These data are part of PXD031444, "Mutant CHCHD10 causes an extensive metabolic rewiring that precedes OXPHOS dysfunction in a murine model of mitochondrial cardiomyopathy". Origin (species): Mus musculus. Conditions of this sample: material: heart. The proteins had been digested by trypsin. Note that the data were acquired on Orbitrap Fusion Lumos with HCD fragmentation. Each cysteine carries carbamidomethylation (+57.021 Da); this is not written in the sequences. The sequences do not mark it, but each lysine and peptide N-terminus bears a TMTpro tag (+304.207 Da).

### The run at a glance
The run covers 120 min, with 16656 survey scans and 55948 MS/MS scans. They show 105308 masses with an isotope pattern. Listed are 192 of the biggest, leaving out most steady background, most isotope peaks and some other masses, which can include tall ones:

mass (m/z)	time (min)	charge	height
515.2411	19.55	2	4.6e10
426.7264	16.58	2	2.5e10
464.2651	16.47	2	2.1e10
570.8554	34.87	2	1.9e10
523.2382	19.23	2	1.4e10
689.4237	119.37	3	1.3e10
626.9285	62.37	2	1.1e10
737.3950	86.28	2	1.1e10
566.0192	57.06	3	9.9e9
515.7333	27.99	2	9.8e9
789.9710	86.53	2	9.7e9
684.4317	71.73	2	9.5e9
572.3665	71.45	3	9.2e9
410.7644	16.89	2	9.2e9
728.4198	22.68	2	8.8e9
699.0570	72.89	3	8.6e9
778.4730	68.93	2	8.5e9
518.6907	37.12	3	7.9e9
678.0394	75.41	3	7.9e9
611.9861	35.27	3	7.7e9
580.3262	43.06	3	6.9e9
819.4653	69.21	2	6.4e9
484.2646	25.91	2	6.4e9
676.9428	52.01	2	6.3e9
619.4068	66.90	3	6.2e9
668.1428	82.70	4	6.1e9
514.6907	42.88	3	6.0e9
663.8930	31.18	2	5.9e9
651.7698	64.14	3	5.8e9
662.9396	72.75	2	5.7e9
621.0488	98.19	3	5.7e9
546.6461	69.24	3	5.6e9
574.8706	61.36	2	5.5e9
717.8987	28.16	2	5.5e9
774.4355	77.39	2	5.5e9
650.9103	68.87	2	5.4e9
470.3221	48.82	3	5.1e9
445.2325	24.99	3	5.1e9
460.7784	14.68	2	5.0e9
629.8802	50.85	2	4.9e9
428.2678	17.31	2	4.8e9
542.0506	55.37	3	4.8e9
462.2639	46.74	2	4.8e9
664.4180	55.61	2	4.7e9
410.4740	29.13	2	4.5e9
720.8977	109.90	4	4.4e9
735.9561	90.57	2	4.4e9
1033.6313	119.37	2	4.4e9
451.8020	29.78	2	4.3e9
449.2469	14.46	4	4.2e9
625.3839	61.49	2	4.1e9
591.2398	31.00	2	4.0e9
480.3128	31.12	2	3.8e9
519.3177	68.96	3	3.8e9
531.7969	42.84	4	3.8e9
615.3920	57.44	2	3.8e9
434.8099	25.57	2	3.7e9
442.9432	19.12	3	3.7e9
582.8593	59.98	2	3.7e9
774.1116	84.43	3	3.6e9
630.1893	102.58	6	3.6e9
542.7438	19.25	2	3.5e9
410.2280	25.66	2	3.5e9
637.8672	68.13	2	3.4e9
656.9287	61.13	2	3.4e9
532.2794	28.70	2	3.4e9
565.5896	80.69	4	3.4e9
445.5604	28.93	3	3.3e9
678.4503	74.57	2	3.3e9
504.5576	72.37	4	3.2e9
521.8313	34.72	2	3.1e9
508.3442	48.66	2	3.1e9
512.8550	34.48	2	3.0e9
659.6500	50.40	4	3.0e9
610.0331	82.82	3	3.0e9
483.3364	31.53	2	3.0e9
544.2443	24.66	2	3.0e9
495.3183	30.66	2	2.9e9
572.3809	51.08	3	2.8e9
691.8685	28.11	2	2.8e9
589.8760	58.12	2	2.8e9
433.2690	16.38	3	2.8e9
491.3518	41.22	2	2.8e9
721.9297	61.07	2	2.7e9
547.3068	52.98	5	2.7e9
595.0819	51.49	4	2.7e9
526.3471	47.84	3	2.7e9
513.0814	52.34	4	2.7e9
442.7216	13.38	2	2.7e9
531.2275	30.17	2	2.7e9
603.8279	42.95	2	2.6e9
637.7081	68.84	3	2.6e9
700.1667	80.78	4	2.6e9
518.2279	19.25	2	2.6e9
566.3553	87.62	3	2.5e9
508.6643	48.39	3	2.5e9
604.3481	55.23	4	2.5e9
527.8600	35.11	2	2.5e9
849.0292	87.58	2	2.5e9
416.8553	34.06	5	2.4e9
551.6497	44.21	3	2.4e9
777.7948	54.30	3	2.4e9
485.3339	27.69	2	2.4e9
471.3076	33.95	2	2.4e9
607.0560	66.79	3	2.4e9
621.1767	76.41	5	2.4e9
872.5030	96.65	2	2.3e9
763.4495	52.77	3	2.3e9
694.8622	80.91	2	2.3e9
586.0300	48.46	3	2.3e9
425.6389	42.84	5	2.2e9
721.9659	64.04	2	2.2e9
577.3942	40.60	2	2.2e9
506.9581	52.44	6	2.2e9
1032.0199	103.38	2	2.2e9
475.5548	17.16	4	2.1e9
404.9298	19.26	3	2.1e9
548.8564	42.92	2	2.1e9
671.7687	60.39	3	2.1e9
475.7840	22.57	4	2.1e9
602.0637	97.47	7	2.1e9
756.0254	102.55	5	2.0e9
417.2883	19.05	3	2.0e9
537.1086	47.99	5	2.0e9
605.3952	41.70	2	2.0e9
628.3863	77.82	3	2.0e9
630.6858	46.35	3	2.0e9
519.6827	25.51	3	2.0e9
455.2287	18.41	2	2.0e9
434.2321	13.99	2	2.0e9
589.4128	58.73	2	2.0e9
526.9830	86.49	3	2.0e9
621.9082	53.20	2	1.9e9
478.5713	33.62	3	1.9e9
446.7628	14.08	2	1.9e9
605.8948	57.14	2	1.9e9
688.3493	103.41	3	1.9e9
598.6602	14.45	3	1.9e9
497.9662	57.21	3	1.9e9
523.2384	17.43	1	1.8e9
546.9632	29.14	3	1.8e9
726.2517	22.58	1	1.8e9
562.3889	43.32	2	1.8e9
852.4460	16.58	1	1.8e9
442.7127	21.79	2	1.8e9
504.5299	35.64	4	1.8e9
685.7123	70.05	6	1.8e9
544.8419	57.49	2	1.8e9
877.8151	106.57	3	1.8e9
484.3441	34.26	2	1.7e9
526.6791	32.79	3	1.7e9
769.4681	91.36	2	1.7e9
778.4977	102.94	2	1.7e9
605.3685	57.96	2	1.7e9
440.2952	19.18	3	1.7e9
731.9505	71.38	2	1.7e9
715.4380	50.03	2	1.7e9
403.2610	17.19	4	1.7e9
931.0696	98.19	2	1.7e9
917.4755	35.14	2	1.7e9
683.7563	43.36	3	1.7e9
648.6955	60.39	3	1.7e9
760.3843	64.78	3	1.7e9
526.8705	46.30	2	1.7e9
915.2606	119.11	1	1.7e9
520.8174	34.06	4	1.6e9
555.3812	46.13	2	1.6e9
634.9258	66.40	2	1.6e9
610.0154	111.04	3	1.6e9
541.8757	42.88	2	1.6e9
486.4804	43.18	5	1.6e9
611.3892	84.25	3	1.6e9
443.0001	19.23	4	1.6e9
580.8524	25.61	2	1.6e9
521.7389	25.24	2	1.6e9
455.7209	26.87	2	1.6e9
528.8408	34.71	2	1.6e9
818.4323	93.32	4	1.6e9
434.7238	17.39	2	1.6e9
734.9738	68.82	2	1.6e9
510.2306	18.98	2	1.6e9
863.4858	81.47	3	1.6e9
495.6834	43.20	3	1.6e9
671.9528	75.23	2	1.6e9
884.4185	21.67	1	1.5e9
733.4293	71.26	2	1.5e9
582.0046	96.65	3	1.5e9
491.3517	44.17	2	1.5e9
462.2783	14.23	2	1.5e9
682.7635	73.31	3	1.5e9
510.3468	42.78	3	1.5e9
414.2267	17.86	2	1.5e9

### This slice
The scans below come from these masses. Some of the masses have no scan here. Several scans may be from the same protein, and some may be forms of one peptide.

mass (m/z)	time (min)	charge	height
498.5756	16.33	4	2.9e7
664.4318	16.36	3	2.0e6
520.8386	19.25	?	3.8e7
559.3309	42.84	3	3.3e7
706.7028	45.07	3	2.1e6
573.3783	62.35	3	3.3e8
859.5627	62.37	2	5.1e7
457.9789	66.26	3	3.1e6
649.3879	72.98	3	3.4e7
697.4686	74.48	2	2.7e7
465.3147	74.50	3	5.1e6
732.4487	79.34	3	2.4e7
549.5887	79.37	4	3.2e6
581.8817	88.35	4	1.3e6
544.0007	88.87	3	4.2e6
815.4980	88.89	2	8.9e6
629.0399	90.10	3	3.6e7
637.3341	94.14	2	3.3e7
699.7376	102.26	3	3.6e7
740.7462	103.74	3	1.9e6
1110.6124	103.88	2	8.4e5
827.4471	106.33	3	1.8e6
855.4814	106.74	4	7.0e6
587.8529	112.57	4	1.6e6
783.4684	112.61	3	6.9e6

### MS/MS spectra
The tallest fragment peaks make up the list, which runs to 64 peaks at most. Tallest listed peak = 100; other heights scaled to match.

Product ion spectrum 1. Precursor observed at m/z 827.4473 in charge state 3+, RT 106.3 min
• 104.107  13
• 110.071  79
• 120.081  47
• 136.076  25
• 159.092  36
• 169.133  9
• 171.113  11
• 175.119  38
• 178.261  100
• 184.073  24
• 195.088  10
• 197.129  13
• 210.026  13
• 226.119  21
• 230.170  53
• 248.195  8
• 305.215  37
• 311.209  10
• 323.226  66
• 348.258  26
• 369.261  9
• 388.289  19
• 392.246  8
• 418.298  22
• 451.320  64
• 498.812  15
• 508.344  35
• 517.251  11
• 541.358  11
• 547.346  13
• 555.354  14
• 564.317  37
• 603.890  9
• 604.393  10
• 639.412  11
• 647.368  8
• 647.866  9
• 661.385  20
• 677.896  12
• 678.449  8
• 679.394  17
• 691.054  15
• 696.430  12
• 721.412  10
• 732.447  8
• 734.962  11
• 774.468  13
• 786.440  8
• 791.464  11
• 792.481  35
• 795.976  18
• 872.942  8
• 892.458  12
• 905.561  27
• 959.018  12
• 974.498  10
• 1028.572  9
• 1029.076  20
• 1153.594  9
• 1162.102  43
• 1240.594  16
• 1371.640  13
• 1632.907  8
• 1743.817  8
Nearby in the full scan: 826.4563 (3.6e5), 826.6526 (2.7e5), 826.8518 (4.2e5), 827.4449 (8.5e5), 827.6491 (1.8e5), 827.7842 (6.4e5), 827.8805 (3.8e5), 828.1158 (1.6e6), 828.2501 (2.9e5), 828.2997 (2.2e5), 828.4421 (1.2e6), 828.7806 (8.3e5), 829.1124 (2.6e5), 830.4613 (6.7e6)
Fragment assignments:
m/z 175.119: y1
m/z 226.119: y3^2
m/z 564.317: y4
m/z 892.458: y7
m/z 1240.594: y10
m/z 1371.640: y11
m/z 1743.817: y15
m/z 369.261: b1^2
m/z 498.812: b4^2
m/z 555.354: b5^2
m/z 677.896: b7^2
m/z 721.412: b8^2
m/z 959.018: b12^2
m/z 786.440: b9-17^2
m/z 120.081: F immonium
m/z 305.215: intact tag
Peptide: KAMGIMNSFVNDIFER
Posterior probability: 0.99

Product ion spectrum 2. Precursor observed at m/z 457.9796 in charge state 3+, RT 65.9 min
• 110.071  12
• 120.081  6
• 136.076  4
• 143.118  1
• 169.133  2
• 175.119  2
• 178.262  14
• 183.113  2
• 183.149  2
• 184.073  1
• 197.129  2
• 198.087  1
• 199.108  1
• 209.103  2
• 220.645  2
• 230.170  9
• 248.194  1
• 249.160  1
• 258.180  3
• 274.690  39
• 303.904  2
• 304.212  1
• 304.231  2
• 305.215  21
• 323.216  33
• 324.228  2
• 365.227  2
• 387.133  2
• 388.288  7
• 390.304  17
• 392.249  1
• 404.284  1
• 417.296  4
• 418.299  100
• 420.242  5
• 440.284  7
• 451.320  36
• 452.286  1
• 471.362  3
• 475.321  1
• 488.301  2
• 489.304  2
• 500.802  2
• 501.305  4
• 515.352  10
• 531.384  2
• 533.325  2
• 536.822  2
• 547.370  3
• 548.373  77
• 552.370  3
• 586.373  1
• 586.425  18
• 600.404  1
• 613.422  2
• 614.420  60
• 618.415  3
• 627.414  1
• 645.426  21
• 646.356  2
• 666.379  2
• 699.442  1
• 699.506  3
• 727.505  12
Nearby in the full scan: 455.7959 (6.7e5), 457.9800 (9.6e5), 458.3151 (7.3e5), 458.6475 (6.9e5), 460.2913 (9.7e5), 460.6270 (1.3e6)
Fragment assignments:
m/z 451.320: y1
m/z 548.373: y2
m/z 274.690: y2^2
m/z 645.426: y3
m/z 323.216: y3^2
m/z 418.299: b1
m/z 515.352: b2
m/z 614.420: b3
m/z 727.505: b4
m/z 627.414: y3-18
m/z 390.304: a1
m/z 586.425: a3
m/z 699.506: a4
m/z 169.133: int PV-28
m/z 197.129: int PV
m/z 305.215: intact tag
Peptide: LPVLPPK
Posterior probability: 0.98

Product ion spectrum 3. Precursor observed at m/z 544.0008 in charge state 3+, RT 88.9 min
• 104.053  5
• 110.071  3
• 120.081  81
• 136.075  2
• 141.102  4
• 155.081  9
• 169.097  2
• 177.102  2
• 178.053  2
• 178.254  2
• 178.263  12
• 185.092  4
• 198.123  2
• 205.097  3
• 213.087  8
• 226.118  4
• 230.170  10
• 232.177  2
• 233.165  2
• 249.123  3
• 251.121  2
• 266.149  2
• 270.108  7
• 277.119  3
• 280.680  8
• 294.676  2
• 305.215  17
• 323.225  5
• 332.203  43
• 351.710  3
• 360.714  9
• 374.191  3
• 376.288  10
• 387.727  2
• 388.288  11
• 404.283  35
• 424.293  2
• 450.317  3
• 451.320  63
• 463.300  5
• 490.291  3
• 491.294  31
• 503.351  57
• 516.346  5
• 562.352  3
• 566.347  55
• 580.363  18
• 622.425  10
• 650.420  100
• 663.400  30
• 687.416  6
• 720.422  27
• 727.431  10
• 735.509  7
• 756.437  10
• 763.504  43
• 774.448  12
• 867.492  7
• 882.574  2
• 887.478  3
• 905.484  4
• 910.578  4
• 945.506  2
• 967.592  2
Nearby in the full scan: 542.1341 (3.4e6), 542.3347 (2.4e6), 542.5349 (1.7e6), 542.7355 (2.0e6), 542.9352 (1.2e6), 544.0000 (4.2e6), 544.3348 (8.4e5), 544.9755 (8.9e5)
Fragment assignments:
m/z 451.320: y1
m/z 566.347: y2
m/z 663.400: y3
m/z 332.203: y3^2
m/z 720.422: y4
m/z 360.714: y4^2
m/z 867.492: y5
m/z 404.283: b1
m/z 503.351: b2
m/z 650.420: b3
m/z 763.504: b4
m/z 910.578: b5
m/z 967.592: b6
m/z 351.710: y4-18^2
m/z 376.288: a1
m/z 622.425: a3
m/z 735.509: a4
m/z 882.574: a5
m/z 155.081: int GP
m/z 177.102: int FG-28
m/z 185.092: int PD-28
m/z 205.097: int FG
m/z 213.087: int PD
m/z 270.108: int GPD
m/z 120.081: F immonium
m/z 305.215: intact tag
Peptide: VVFIFGPDK
Posterior probability: 0.99
Likely co-fragmented peptide: WPVSMFEK (3+), giving y2 580.363, b3 687.416, y3 727.431, b4 774.448, b5 905.484, y5 945.506

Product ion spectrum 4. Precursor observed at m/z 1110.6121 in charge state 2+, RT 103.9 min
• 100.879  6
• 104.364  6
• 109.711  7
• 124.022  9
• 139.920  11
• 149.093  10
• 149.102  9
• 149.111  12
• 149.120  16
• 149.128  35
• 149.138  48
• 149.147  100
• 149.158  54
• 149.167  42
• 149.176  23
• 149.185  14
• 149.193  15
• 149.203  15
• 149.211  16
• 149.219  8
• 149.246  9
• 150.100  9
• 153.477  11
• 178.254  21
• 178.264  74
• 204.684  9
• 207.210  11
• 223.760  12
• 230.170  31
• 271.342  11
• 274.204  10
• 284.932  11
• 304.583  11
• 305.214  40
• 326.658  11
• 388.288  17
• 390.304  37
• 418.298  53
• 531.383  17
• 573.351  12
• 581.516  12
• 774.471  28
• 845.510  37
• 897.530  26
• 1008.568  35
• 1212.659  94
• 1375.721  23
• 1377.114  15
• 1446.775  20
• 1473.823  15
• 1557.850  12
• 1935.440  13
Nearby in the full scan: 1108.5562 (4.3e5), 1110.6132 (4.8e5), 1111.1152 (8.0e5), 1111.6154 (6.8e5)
Fragment assignments:
m/z 897.530: y8
m/z 1212.659: y11
m/z 1375.721: y12
m/z 1446.775: y13
m/z 418.298: b1
m/z 531.383: b2
m/z 774.471: b4
m/z 845.510: b5
m/z 1008.568: b6
m/z 390.304: a1
m/z 305.214: intact tag
Peptide: ILNEAYPSMPVGIIGWR
Posterior probability: 0.90

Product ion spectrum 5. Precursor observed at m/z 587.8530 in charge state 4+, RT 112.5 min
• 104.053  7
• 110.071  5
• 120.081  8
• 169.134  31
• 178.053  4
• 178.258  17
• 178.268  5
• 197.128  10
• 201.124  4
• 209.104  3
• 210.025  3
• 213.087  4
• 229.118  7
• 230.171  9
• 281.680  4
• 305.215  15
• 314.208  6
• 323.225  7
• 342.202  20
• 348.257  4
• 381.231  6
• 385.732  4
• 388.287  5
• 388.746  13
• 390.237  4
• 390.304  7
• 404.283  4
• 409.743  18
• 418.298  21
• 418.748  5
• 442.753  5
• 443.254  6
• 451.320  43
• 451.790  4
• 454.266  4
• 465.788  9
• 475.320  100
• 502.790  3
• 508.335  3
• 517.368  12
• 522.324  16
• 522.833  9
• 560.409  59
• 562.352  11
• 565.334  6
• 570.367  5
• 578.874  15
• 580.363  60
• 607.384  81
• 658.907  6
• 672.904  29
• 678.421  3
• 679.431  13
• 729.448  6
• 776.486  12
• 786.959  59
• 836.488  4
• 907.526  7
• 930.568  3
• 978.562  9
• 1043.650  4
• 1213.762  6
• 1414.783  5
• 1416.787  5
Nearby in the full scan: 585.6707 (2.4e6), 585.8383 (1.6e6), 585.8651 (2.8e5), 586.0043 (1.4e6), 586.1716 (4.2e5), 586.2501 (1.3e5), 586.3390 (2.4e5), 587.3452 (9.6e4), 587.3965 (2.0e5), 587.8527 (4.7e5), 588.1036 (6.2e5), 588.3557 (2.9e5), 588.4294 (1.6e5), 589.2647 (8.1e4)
Fragment assignments:
m/z 451.320: y1
m/z 580.363: y2
m/z 679.431: y3
m/z 776.486: y4
m/z 388.746: y4^2
m/z 930.568: b6
m/z 465.788: b6^2
m/z 1043.650: b7
m/z 578.874: b8^2
m/z 1213.762: b9
m/z 607.384: b9^2
m/z 672.904: b10^2
m/z 729.448: b11^2
m/z 786.959: b12^2
m/z 562.352: y2-18
m/z 281.680: y2-18^2
m/z 907.526: y14-17^2
m/z 169.134: int PV-28
m/z 197.128: int PV
m/z 201.124: int DL-28
m/z 213.087: int DP
m/z 229.118: int DL
m/z 104.053: M immonium
m/z 305.215: intact tag
Peptide: GRDLAILLGMLDPVEK
Posterior probability: 0.99

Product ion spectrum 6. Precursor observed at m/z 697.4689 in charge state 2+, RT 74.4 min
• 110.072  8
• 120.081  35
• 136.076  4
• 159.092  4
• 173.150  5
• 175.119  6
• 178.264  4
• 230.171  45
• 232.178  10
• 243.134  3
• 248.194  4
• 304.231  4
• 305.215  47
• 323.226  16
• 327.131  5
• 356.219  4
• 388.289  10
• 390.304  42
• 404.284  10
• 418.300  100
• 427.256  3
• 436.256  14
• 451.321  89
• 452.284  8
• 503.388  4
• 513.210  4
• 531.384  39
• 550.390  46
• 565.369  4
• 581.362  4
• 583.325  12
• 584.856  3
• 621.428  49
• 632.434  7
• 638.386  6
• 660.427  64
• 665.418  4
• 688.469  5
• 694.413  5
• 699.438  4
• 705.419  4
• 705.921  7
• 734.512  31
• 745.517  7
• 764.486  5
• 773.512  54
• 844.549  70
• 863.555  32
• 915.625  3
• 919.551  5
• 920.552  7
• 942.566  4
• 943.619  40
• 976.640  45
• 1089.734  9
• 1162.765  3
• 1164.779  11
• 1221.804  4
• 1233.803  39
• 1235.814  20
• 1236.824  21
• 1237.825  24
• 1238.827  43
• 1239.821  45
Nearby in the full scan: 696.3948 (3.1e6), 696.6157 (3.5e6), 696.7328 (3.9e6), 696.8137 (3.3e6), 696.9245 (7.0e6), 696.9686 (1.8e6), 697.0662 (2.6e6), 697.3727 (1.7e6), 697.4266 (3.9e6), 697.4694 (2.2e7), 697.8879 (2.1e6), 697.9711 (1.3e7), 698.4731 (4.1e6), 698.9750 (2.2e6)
Fragment assignments:
m/z 451.321: y1
m/z 550.390: y2
m/z 621.428: y3
m/z 734.512: y4
m/z 863.555: y5
m/z 976.640: y6
m/z 418.300: b1
m/z 531.384: b2
m/z 660.427: b3
m/z 773.512: b4
m/z 844.549: b5
m/z 943.619: b6
m/z 390.304: a1
m/z 503.388: a2
m/z 632.434: a3
m/z 745.517: a4
m/z 915.625: a6
m/z 688.469: parent-18^2
m/z 243.134: int IE
m/z 356.219: int IEL
m/z 427.256: int IELA
m/z 305.215: intact tag
Peptide: IIELAVK
Posterior probability: 0.99

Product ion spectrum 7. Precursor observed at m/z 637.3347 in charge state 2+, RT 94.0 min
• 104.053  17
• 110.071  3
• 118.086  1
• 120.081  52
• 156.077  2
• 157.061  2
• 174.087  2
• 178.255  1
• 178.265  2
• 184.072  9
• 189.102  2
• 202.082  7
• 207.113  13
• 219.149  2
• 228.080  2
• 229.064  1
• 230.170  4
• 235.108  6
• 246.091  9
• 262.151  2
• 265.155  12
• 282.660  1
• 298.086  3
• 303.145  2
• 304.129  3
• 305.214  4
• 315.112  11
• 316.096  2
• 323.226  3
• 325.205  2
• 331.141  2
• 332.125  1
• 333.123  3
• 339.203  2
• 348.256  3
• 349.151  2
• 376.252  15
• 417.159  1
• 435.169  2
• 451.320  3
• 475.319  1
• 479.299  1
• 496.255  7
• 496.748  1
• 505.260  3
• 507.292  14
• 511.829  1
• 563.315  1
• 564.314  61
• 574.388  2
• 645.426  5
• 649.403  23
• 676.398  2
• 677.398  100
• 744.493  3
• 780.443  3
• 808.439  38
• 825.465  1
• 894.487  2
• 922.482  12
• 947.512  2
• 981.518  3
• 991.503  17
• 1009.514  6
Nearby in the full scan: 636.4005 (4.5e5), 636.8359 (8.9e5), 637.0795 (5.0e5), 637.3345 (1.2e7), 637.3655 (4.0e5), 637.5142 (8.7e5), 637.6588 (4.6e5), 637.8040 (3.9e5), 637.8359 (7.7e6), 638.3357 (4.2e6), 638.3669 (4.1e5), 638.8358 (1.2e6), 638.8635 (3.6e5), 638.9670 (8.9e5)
Fragment assignments:
m/z 118.086: y1
m/z 265.155: y2
m/z 376.252: b1
m/z 507.292: b2
m/z 564.314: b3
m/z 677.398: b4
m/z 808.439: b5
m/z 922.482: b6
m/z 1009.514: b7
m/z 991.503: b7-18
m/z 348.256: a1
m/z 479.299: a2
m/z 649.403: a4
m/z 780.443: a5
m/z 894.487: a6
m/z 981.518: a7
m/z 174.087: int NS-28
m/z 184.072: int NS-18
m/z 202.082: int NS
m/z 207.113: int SF-28
m/z 235.108: int SF
m/z 246.091: int MN
m/z 315.112: int MNS-18
m/z 331.141: int NSF-18
m/z 333.123: int MNS
m/z 349.151: int NSF
m/z 104.053: M immonium
m/z 120.081: F immonium
m/z 305.214: intact tag
Peptide: AMGIMNSFV
Posterior probability: 0.99

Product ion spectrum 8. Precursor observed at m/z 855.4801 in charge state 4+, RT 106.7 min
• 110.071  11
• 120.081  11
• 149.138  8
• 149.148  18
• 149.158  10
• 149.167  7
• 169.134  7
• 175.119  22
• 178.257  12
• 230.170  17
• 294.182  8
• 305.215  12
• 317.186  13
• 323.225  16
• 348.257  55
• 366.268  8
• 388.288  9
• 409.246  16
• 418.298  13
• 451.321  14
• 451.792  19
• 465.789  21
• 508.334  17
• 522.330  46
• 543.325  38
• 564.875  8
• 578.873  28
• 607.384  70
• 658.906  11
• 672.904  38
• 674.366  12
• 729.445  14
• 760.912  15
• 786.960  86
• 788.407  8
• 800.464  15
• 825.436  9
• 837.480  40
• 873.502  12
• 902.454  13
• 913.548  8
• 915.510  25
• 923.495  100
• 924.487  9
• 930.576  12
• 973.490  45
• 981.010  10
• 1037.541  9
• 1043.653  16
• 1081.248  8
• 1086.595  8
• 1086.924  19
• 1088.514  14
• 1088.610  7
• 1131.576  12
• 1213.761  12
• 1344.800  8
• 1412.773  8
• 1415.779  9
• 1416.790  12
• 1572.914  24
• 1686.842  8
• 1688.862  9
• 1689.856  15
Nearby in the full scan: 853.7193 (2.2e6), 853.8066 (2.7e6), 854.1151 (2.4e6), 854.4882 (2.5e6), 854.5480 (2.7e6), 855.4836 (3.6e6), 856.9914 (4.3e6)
Fragment assignments:
m/z 175.119: y1
m/z 543.325: y5
m/z 674.366: y6
m/z 788.407: y7
m/z 902.454: y8
m/z 973.490: y9
m/z 1088.514: y10
m/z 760.912: y11^2
m/z 825.436: y12^2
m/z 923.495: y14^2
m/z 981.010: y15^2
m/z 1037.541: y16^2
m/z 1131.576: y18^2
m/z 317.186: b3^2
m/z 409.246: b5^2
m/z 930.576: b6
m/z 465.789: b6^2
m/z 1043.653: b7
m/z 522.330: b7^2
m/z 578.873: b8^2
m/z 1213.761: b9
m/z 607.384: b9^2
m/z 1344.800: b10
m/z 672.904: b10^2
m/z 729.445: b11^2
m/z 1572.914: b12
m/z 786.960: b12^2
m/z 915.510: b20^3
m/z 800.464: b5-17
m/z 913.548: b6-17
m/z 873.502: int PVEKD
m/z 305.215: intact tag
Peptide: GRDLAILLGMLDPVEKDANNMPVTAR selected as M+1
Posterior probability: 0.99

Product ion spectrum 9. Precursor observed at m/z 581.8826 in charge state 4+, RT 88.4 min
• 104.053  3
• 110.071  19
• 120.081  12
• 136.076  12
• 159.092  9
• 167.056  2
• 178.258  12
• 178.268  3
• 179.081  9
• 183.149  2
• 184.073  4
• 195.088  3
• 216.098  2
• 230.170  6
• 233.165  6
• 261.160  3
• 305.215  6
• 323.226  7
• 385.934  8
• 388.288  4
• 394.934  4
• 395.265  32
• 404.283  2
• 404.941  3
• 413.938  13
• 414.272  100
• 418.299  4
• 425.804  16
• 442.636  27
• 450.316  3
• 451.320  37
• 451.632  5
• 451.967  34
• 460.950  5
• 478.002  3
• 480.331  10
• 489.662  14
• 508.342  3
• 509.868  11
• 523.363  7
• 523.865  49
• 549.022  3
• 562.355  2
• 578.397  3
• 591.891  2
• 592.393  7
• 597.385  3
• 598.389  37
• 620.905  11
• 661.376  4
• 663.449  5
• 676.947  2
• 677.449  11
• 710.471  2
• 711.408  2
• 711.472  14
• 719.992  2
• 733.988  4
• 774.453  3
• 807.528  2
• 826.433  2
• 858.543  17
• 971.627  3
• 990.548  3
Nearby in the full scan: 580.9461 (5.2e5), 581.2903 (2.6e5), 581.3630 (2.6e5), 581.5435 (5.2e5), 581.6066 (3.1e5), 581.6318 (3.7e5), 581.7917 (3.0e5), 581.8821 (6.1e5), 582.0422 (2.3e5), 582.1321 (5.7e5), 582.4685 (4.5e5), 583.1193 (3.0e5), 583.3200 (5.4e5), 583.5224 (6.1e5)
Fragment assignments:
m/z 451.320: y1
m/z 598.389: y2
m/z 711.472: y3
m/z 858.543: y4
m/z 971.627: y5
m/z 418.299: b1
m/z 425.804: b2^2
m/z 523.865: b4^2
m/z 592.393: b5^2
m/z 395.265: b5^3
m/z 620.905: b6^2
m/z 414.272: b6^3
m/z 677.449: b7^2
m/z 451.967: b7^3
m/z 733.988: b8^2
m/z 489.662: b8^3
m/z 807.528: b9^2
m/z 195.088: int HG
m/z 233.165: int IF-28
m/z 261.160: int IF
m/z 110.071: H immonium
m/z 120.081: F immonium
m/z 305.215: intact tag
Peptide: LKPVHGLIFLFK
Posterior probability: 0.99

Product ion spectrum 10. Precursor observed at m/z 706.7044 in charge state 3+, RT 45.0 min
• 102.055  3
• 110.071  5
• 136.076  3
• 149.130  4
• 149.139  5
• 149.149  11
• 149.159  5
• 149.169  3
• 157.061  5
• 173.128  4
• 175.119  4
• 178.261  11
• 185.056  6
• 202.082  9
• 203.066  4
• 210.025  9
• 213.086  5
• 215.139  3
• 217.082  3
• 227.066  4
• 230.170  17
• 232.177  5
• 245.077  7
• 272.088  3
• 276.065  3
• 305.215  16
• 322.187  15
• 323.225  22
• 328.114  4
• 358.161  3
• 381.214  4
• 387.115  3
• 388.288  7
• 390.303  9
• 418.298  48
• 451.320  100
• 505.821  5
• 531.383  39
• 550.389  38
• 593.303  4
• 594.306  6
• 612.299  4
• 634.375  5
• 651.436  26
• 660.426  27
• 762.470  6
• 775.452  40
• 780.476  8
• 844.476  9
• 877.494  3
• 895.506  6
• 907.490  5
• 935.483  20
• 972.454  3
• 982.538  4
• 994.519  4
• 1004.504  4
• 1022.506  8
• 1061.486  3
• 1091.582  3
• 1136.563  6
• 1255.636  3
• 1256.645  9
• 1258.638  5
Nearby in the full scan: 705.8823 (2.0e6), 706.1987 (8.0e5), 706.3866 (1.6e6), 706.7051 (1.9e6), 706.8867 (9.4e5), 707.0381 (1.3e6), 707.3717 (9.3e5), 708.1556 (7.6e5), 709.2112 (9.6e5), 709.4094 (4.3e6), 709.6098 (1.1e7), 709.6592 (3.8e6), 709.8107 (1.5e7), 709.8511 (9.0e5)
Fragment assignments:
m/z 451.320: y1
m/z 550.389: y2
m/z 651.436: y3
m/z 780.476: y4
m/z 895.506: y5
m/z 982.538: y6
m/z 418.298: b1
m/z 531.383: b2
m/z 660.426: b3
m/z 775.452: b4
m/z 935.483: b5
m/z 1022.506: b6
m/z 1136.563: b7
m/z 762.470: y4-18
m/z 877.494: y5-18
m/z 1004.504: b6-18
m/z 390.303: a1
m/z 907.490: a5
m/z 994.519: a6
m/z 185.056: int SD-18
m/z 202.082: int SN
m/z 203.066: int SD
m/z 217.082: int ED-28
m/z 227.066: int ED-18
m/z 245.077: int ED
m/z 276.065: int DC
m/z 358.161: int IED
m/z 102.055: E immonium
m/z 305.215: intact tag
Peptide: IIEDCSNSDETVK
Posterior probability: 0.99

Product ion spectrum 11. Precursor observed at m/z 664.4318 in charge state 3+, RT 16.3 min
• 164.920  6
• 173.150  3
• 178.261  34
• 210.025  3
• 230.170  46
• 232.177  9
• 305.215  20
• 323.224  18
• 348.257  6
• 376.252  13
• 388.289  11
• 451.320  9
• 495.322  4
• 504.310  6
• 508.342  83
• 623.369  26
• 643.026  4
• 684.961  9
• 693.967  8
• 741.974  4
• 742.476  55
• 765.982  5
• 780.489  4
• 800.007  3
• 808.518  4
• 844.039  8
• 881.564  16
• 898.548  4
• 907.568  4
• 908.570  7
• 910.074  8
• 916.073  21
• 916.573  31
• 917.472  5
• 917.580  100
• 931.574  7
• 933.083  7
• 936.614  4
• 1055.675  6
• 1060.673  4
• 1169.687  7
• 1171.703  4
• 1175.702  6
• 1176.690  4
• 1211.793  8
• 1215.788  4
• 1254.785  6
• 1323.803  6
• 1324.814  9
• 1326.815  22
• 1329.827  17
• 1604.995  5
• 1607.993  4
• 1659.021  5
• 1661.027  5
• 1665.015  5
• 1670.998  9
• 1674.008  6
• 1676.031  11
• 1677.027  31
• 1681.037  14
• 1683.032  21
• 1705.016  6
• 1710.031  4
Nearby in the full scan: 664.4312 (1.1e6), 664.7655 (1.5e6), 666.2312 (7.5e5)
Fragment assignments:
m/z 451.320: y1
m/z 508.342: y2
m/z 623.369: y3
m/z 1055.675: y4
m/z 808.518: y6^2
m/z 376.252: b1
m/z 504.310: b2
m/z 936.614: b3
m/z 684.961: b4^2
m/z 742.476: b5^2
m/z 800.007: y6-17^2
m/z 348.257: a1
m/z 305.215: intact tag
Peptide: AQKKDGK
Posterior probability: 0.99

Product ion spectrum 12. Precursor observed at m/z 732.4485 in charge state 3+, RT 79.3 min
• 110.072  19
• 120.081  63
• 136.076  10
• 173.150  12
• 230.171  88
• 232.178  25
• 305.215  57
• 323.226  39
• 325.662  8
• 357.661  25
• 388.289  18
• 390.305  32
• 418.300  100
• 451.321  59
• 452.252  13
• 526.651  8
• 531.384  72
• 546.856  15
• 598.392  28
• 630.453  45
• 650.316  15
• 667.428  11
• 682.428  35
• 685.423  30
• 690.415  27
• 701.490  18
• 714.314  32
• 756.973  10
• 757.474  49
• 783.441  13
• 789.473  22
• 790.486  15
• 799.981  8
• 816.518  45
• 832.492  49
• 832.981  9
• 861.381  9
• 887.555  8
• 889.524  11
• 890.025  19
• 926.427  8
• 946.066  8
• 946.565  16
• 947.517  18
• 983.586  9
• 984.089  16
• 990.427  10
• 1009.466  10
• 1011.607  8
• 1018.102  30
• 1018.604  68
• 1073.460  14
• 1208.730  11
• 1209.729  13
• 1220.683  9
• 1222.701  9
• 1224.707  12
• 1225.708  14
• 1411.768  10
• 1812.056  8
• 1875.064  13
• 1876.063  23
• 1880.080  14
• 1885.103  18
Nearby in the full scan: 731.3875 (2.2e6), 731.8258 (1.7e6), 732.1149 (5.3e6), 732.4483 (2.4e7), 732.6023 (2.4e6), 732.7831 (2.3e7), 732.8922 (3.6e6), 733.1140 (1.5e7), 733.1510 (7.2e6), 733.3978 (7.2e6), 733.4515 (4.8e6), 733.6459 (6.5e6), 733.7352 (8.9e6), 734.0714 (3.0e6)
Fragment assignments:
m/z 451.321: y1
m/z 598.392: y2
m/z 685.423: y3
m/z 832.492: y4
m/z 947.517: y5
m/z 690.415: y6^2
m/z 783.441: y8^2
m/z 832.981: y9^2
m/z 889.524: y10^2
m/z 418.300: b1
m/z 531.384: b2
m/z 630.453: b3
m/z 701.490: b4
m/z 816.518: b5
m/z 682.428: b7^2
m/z 390.305: a1
m/z 120.081: F immonium
m/z 305.215: intact tag
m/z 890.025: y10^2+i
Peptide: LLVADKDFSFK
Posterior probability: 0.99

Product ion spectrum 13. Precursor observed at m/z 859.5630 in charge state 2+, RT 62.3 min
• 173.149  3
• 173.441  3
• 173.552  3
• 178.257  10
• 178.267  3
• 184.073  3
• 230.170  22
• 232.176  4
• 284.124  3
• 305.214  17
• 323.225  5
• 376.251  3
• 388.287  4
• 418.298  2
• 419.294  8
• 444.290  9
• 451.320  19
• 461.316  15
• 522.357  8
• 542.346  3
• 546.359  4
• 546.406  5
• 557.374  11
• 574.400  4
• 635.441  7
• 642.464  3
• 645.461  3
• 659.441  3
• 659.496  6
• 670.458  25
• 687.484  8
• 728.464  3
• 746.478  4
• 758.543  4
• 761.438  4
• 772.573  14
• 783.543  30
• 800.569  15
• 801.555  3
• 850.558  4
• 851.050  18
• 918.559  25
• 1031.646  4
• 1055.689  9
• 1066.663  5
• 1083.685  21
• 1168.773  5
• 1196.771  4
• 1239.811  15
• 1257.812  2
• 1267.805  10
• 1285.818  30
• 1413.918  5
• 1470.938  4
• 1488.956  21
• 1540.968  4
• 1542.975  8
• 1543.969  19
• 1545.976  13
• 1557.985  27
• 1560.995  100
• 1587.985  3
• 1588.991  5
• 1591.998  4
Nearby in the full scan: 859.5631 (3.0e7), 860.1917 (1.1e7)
Fragment assignments:
m/z 451.320: y1
m/z 522.357: y2
m/z 635.441: y3
m/z 918.559: y6
m/z 1031.646: y7
m/z 1257.812: y9
m/z 461.316: b1
m/z 574.400: b2
m/z 687.484: b3
m/z 800.569: b4
m/z 1083.685: b7
m/z 542.346: b7^2
m/z 1196.771: b8
m/z 1267.805: b9
m/z 746.478: y4-18
m/z 1239.811: y9-18
m/z 557.374: b2-17
m/z 670.458: b3-17
m/z 783.543: b4-17
m/z 1066.663: b7-17
m/z 546.406: a2
m/z 659.496: a3
m/z 772.573: a4
m/z 1055.689: a7
m/z 1168.773: a8
m/z 850.558: parent-18^2
m/z 851.050: parent-17^2
m/z 284.124: int PGE
m/z 305.214: intact tag
Peptide: RLLLPGELAK
Posterior probability: 0.99

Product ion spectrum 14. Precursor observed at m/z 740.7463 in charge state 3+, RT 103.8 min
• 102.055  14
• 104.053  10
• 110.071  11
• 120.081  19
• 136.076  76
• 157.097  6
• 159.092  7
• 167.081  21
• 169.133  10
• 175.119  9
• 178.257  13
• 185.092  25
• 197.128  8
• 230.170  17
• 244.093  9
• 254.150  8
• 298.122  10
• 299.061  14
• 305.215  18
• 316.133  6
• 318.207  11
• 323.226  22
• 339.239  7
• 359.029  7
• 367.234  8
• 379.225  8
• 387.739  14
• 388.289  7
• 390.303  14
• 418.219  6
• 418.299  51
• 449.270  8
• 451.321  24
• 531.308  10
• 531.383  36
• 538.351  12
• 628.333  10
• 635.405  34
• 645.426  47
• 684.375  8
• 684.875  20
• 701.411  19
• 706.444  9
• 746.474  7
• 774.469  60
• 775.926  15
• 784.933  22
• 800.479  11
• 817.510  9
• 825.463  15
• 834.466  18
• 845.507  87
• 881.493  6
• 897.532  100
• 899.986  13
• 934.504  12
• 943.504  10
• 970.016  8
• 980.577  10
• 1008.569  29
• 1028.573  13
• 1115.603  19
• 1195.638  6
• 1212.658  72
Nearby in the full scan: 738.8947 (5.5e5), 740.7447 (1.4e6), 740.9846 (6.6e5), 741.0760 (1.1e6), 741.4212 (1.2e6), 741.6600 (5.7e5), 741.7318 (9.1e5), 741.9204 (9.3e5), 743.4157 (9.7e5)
Same neutral mass as scan 4, in a different charge state and at about the same time. The peaks in common include that scan's b1, b2, b4, b5, b6, y8 and y11.
Fragment assignments:
m/z 175.119: y1
m/z 418.219: y3
m/z 531.308: y4
m/z 701.411: y6
m/z 800.479: y7
m/z 897.532: y8
m/z 449.270: y8^2
m/z 1028.573: y9
m/z 1115.603: y10
m/z 1212.658: y11
m/z 418.299: b1
m/z 531.383: b2
m/z 645.426: b3
m/z 774.469: b4
m/z 845.507: b5
m/z 1008.569: b6
m/z 1195.638: y11-17
m/z 390.303: a1
m/z 746.474: a4
m/z 817.510: a5
m/z 980.577: a6
m/z 157.097: int VG
m/z 167.081: int PS-18
m/z 169.133: int PV-28
m/z 185.092: int PS
m/z 197.128: int PV
m/z 244.093: int NE
m/z 254.150: int PVG
m/z 298.122: int PSM-18
m/z 316.133: int PSM
m/z 367.234: int PVGI
m/z 102.055: E immonium
m/z 104.053: M immonium
m/z 136.076: Y immonium
m/z 159.092: W immonium
m/z 305.215: intact tag
Peptide: ILNEAYPSMPVGIIGWR
Posterior probability: 0.99

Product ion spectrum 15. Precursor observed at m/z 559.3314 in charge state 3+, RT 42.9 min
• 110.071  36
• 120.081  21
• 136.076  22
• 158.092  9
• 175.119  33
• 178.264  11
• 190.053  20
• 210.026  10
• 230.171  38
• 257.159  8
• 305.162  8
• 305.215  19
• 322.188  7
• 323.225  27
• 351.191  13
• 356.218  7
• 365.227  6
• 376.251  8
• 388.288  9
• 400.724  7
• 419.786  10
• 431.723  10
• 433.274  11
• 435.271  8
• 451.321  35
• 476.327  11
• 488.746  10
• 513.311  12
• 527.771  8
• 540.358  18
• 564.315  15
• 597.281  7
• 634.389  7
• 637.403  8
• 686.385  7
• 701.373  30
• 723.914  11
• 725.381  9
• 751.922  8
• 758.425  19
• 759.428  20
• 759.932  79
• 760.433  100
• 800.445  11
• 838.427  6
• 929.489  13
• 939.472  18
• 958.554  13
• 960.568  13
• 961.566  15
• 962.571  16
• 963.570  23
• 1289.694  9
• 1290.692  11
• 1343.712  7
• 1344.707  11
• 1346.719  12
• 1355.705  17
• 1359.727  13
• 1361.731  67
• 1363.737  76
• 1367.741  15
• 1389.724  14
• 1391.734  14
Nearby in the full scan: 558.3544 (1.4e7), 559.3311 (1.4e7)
Fragment assignments:
m/z 175.119: y1
m/z 322.188: y2
m/z 597.281: y5
m/z 838.427: y7
m/z 939.472: y8
m/z 419.786: b2^2
m/z 476.327: b3^2
m/z 540.358: b4^2
m/z 634.389: b6^2
m/z 158.092: y1-17
m/z 305.162: y2-17
m/z 120.081: F immonium
m/z 305.215: intact tag
Peptide: KTIQMGSFR
Posterior probability: 0.90

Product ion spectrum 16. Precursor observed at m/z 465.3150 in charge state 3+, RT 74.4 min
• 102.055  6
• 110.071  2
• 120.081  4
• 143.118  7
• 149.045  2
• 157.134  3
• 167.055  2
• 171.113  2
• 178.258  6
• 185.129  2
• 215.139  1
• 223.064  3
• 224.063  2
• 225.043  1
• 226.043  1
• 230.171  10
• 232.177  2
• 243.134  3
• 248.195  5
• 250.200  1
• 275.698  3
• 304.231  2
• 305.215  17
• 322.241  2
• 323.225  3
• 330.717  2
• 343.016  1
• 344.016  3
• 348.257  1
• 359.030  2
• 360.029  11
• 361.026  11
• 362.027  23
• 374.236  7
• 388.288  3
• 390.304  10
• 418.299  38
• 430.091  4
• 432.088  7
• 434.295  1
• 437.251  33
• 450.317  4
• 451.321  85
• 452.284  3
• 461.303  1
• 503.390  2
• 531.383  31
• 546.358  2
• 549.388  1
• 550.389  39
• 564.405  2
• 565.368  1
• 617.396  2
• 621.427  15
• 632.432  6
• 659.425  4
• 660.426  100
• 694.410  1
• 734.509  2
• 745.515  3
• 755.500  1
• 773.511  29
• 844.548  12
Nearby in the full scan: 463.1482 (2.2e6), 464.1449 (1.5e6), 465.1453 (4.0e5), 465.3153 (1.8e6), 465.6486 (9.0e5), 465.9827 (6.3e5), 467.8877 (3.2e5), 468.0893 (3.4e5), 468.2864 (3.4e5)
Same neutral mass as scan 6, in a different charge state and at about the same time. The peaks in common include that scan's b2, b3, b4, b5, y1, y2, y3 and y4.
Fragment assignments:
m/z 451.321: y1
m/z 550.389: y2
m/z 275.698: y2^2
m/z 621.427: y3
m/z 734.509: y4
m/z 418.299: b1
m/z 531.383: b2
m/z 660.426: b3
m/z 773.511: b4
m/z 844.548: b5
m/z 434.295: y1-17
m/z 755.500: b4-18
m/z 390.304: a1
m/z 503.390: a2
m/z 632.432: a3
m/z 745.515: a4
m/z 143.118: int AV-28
m/z 157.134: int LA-28
m/z 171.113: int AV
m/z 185.129: int LA
m/z 215.139: int IE-28
m/z 243.134: int IE
m/z 102.055: E immonium
m/z 305.215: intact tag
Peptide: IIELAVK
Posterior probability: 0.99

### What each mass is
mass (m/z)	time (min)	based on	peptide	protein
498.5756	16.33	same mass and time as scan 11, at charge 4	AQKKDGK	H2bu2 (or a close relative)
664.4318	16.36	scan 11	AQKKDGK	H2bu2 (or a close relative)
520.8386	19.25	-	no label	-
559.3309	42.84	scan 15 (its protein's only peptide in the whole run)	KTIQMGSFR	Cnpy2 (rests on one peptide)
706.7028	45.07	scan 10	IIEDCSNSDETVK	Usp9x
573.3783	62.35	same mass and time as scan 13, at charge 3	RLLLPGELAK	H2bu2 (or a close relative)
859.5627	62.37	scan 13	RLLLPGELAK	H2bu2 (or a close relative)
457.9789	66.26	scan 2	LPVLPPK	Ogn
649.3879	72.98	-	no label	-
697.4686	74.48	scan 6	IIELAVK	Oxnad1
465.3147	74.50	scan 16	IIELAVK	Oxnad1
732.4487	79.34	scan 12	LLVADKDFSFK	Oxnad1
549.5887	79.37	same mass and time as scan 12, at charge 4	LLVADKDFSFK	Oxnad1
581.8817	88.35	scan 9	LKPVHGLIFLFK	Uchl5
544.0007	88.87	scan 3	VVFIFGPDK	Prdx6
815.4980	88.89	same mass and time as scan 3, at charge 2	VVFIFGPDK	Prdx6
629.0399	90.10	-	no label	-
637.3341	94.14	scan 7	AMGIMNSFV	H2bu2 (or a close relative)
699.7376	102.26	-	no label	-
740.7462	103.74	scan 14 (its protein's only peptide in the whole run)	ILNEAYPSMPVGIIGWR	Mtif2 (rests on one peptide)
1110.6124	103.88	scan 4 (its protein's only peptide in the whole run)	ILNEAYPSMPVGIIGWR	Mtif2 (rests on one peptide)
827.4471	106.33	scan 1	KAMGIMNSFVNDIFER	H2bu2 (or a close relative)
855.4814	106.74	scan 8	GRDLAILLGMLDPVEKDANNMPVTAR selected as M+1	a variant or close relative of Prdx6
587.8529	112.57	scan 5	GRDLAILLGMLDPVEK	Prdx6
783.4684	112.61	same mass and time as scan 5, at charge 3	GRDLAILLGMLDPVEK	Prdx6

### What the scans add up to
- Scans 1, 7, 11 and 13: 4 peptides of H2B.U histone 2 (H2bu2, Q9D2U9). These scans cover residues 22-28, 58-73 and 100-109 of its 126 residues. Each could also come from a close relative.
- Scans 3, 5 and 8: 3 peptides of Peroxiredoxin-6 (Prdx6, O08709) or of its close relatives.
- Scans 6, 12 and 16: 2 peptides of Oxidoreductase NAD-binding domain-containing protein 1 (Oxnad1, Q8VE38). These scans cover residues 82-92 and 124-130 of its 311 residues.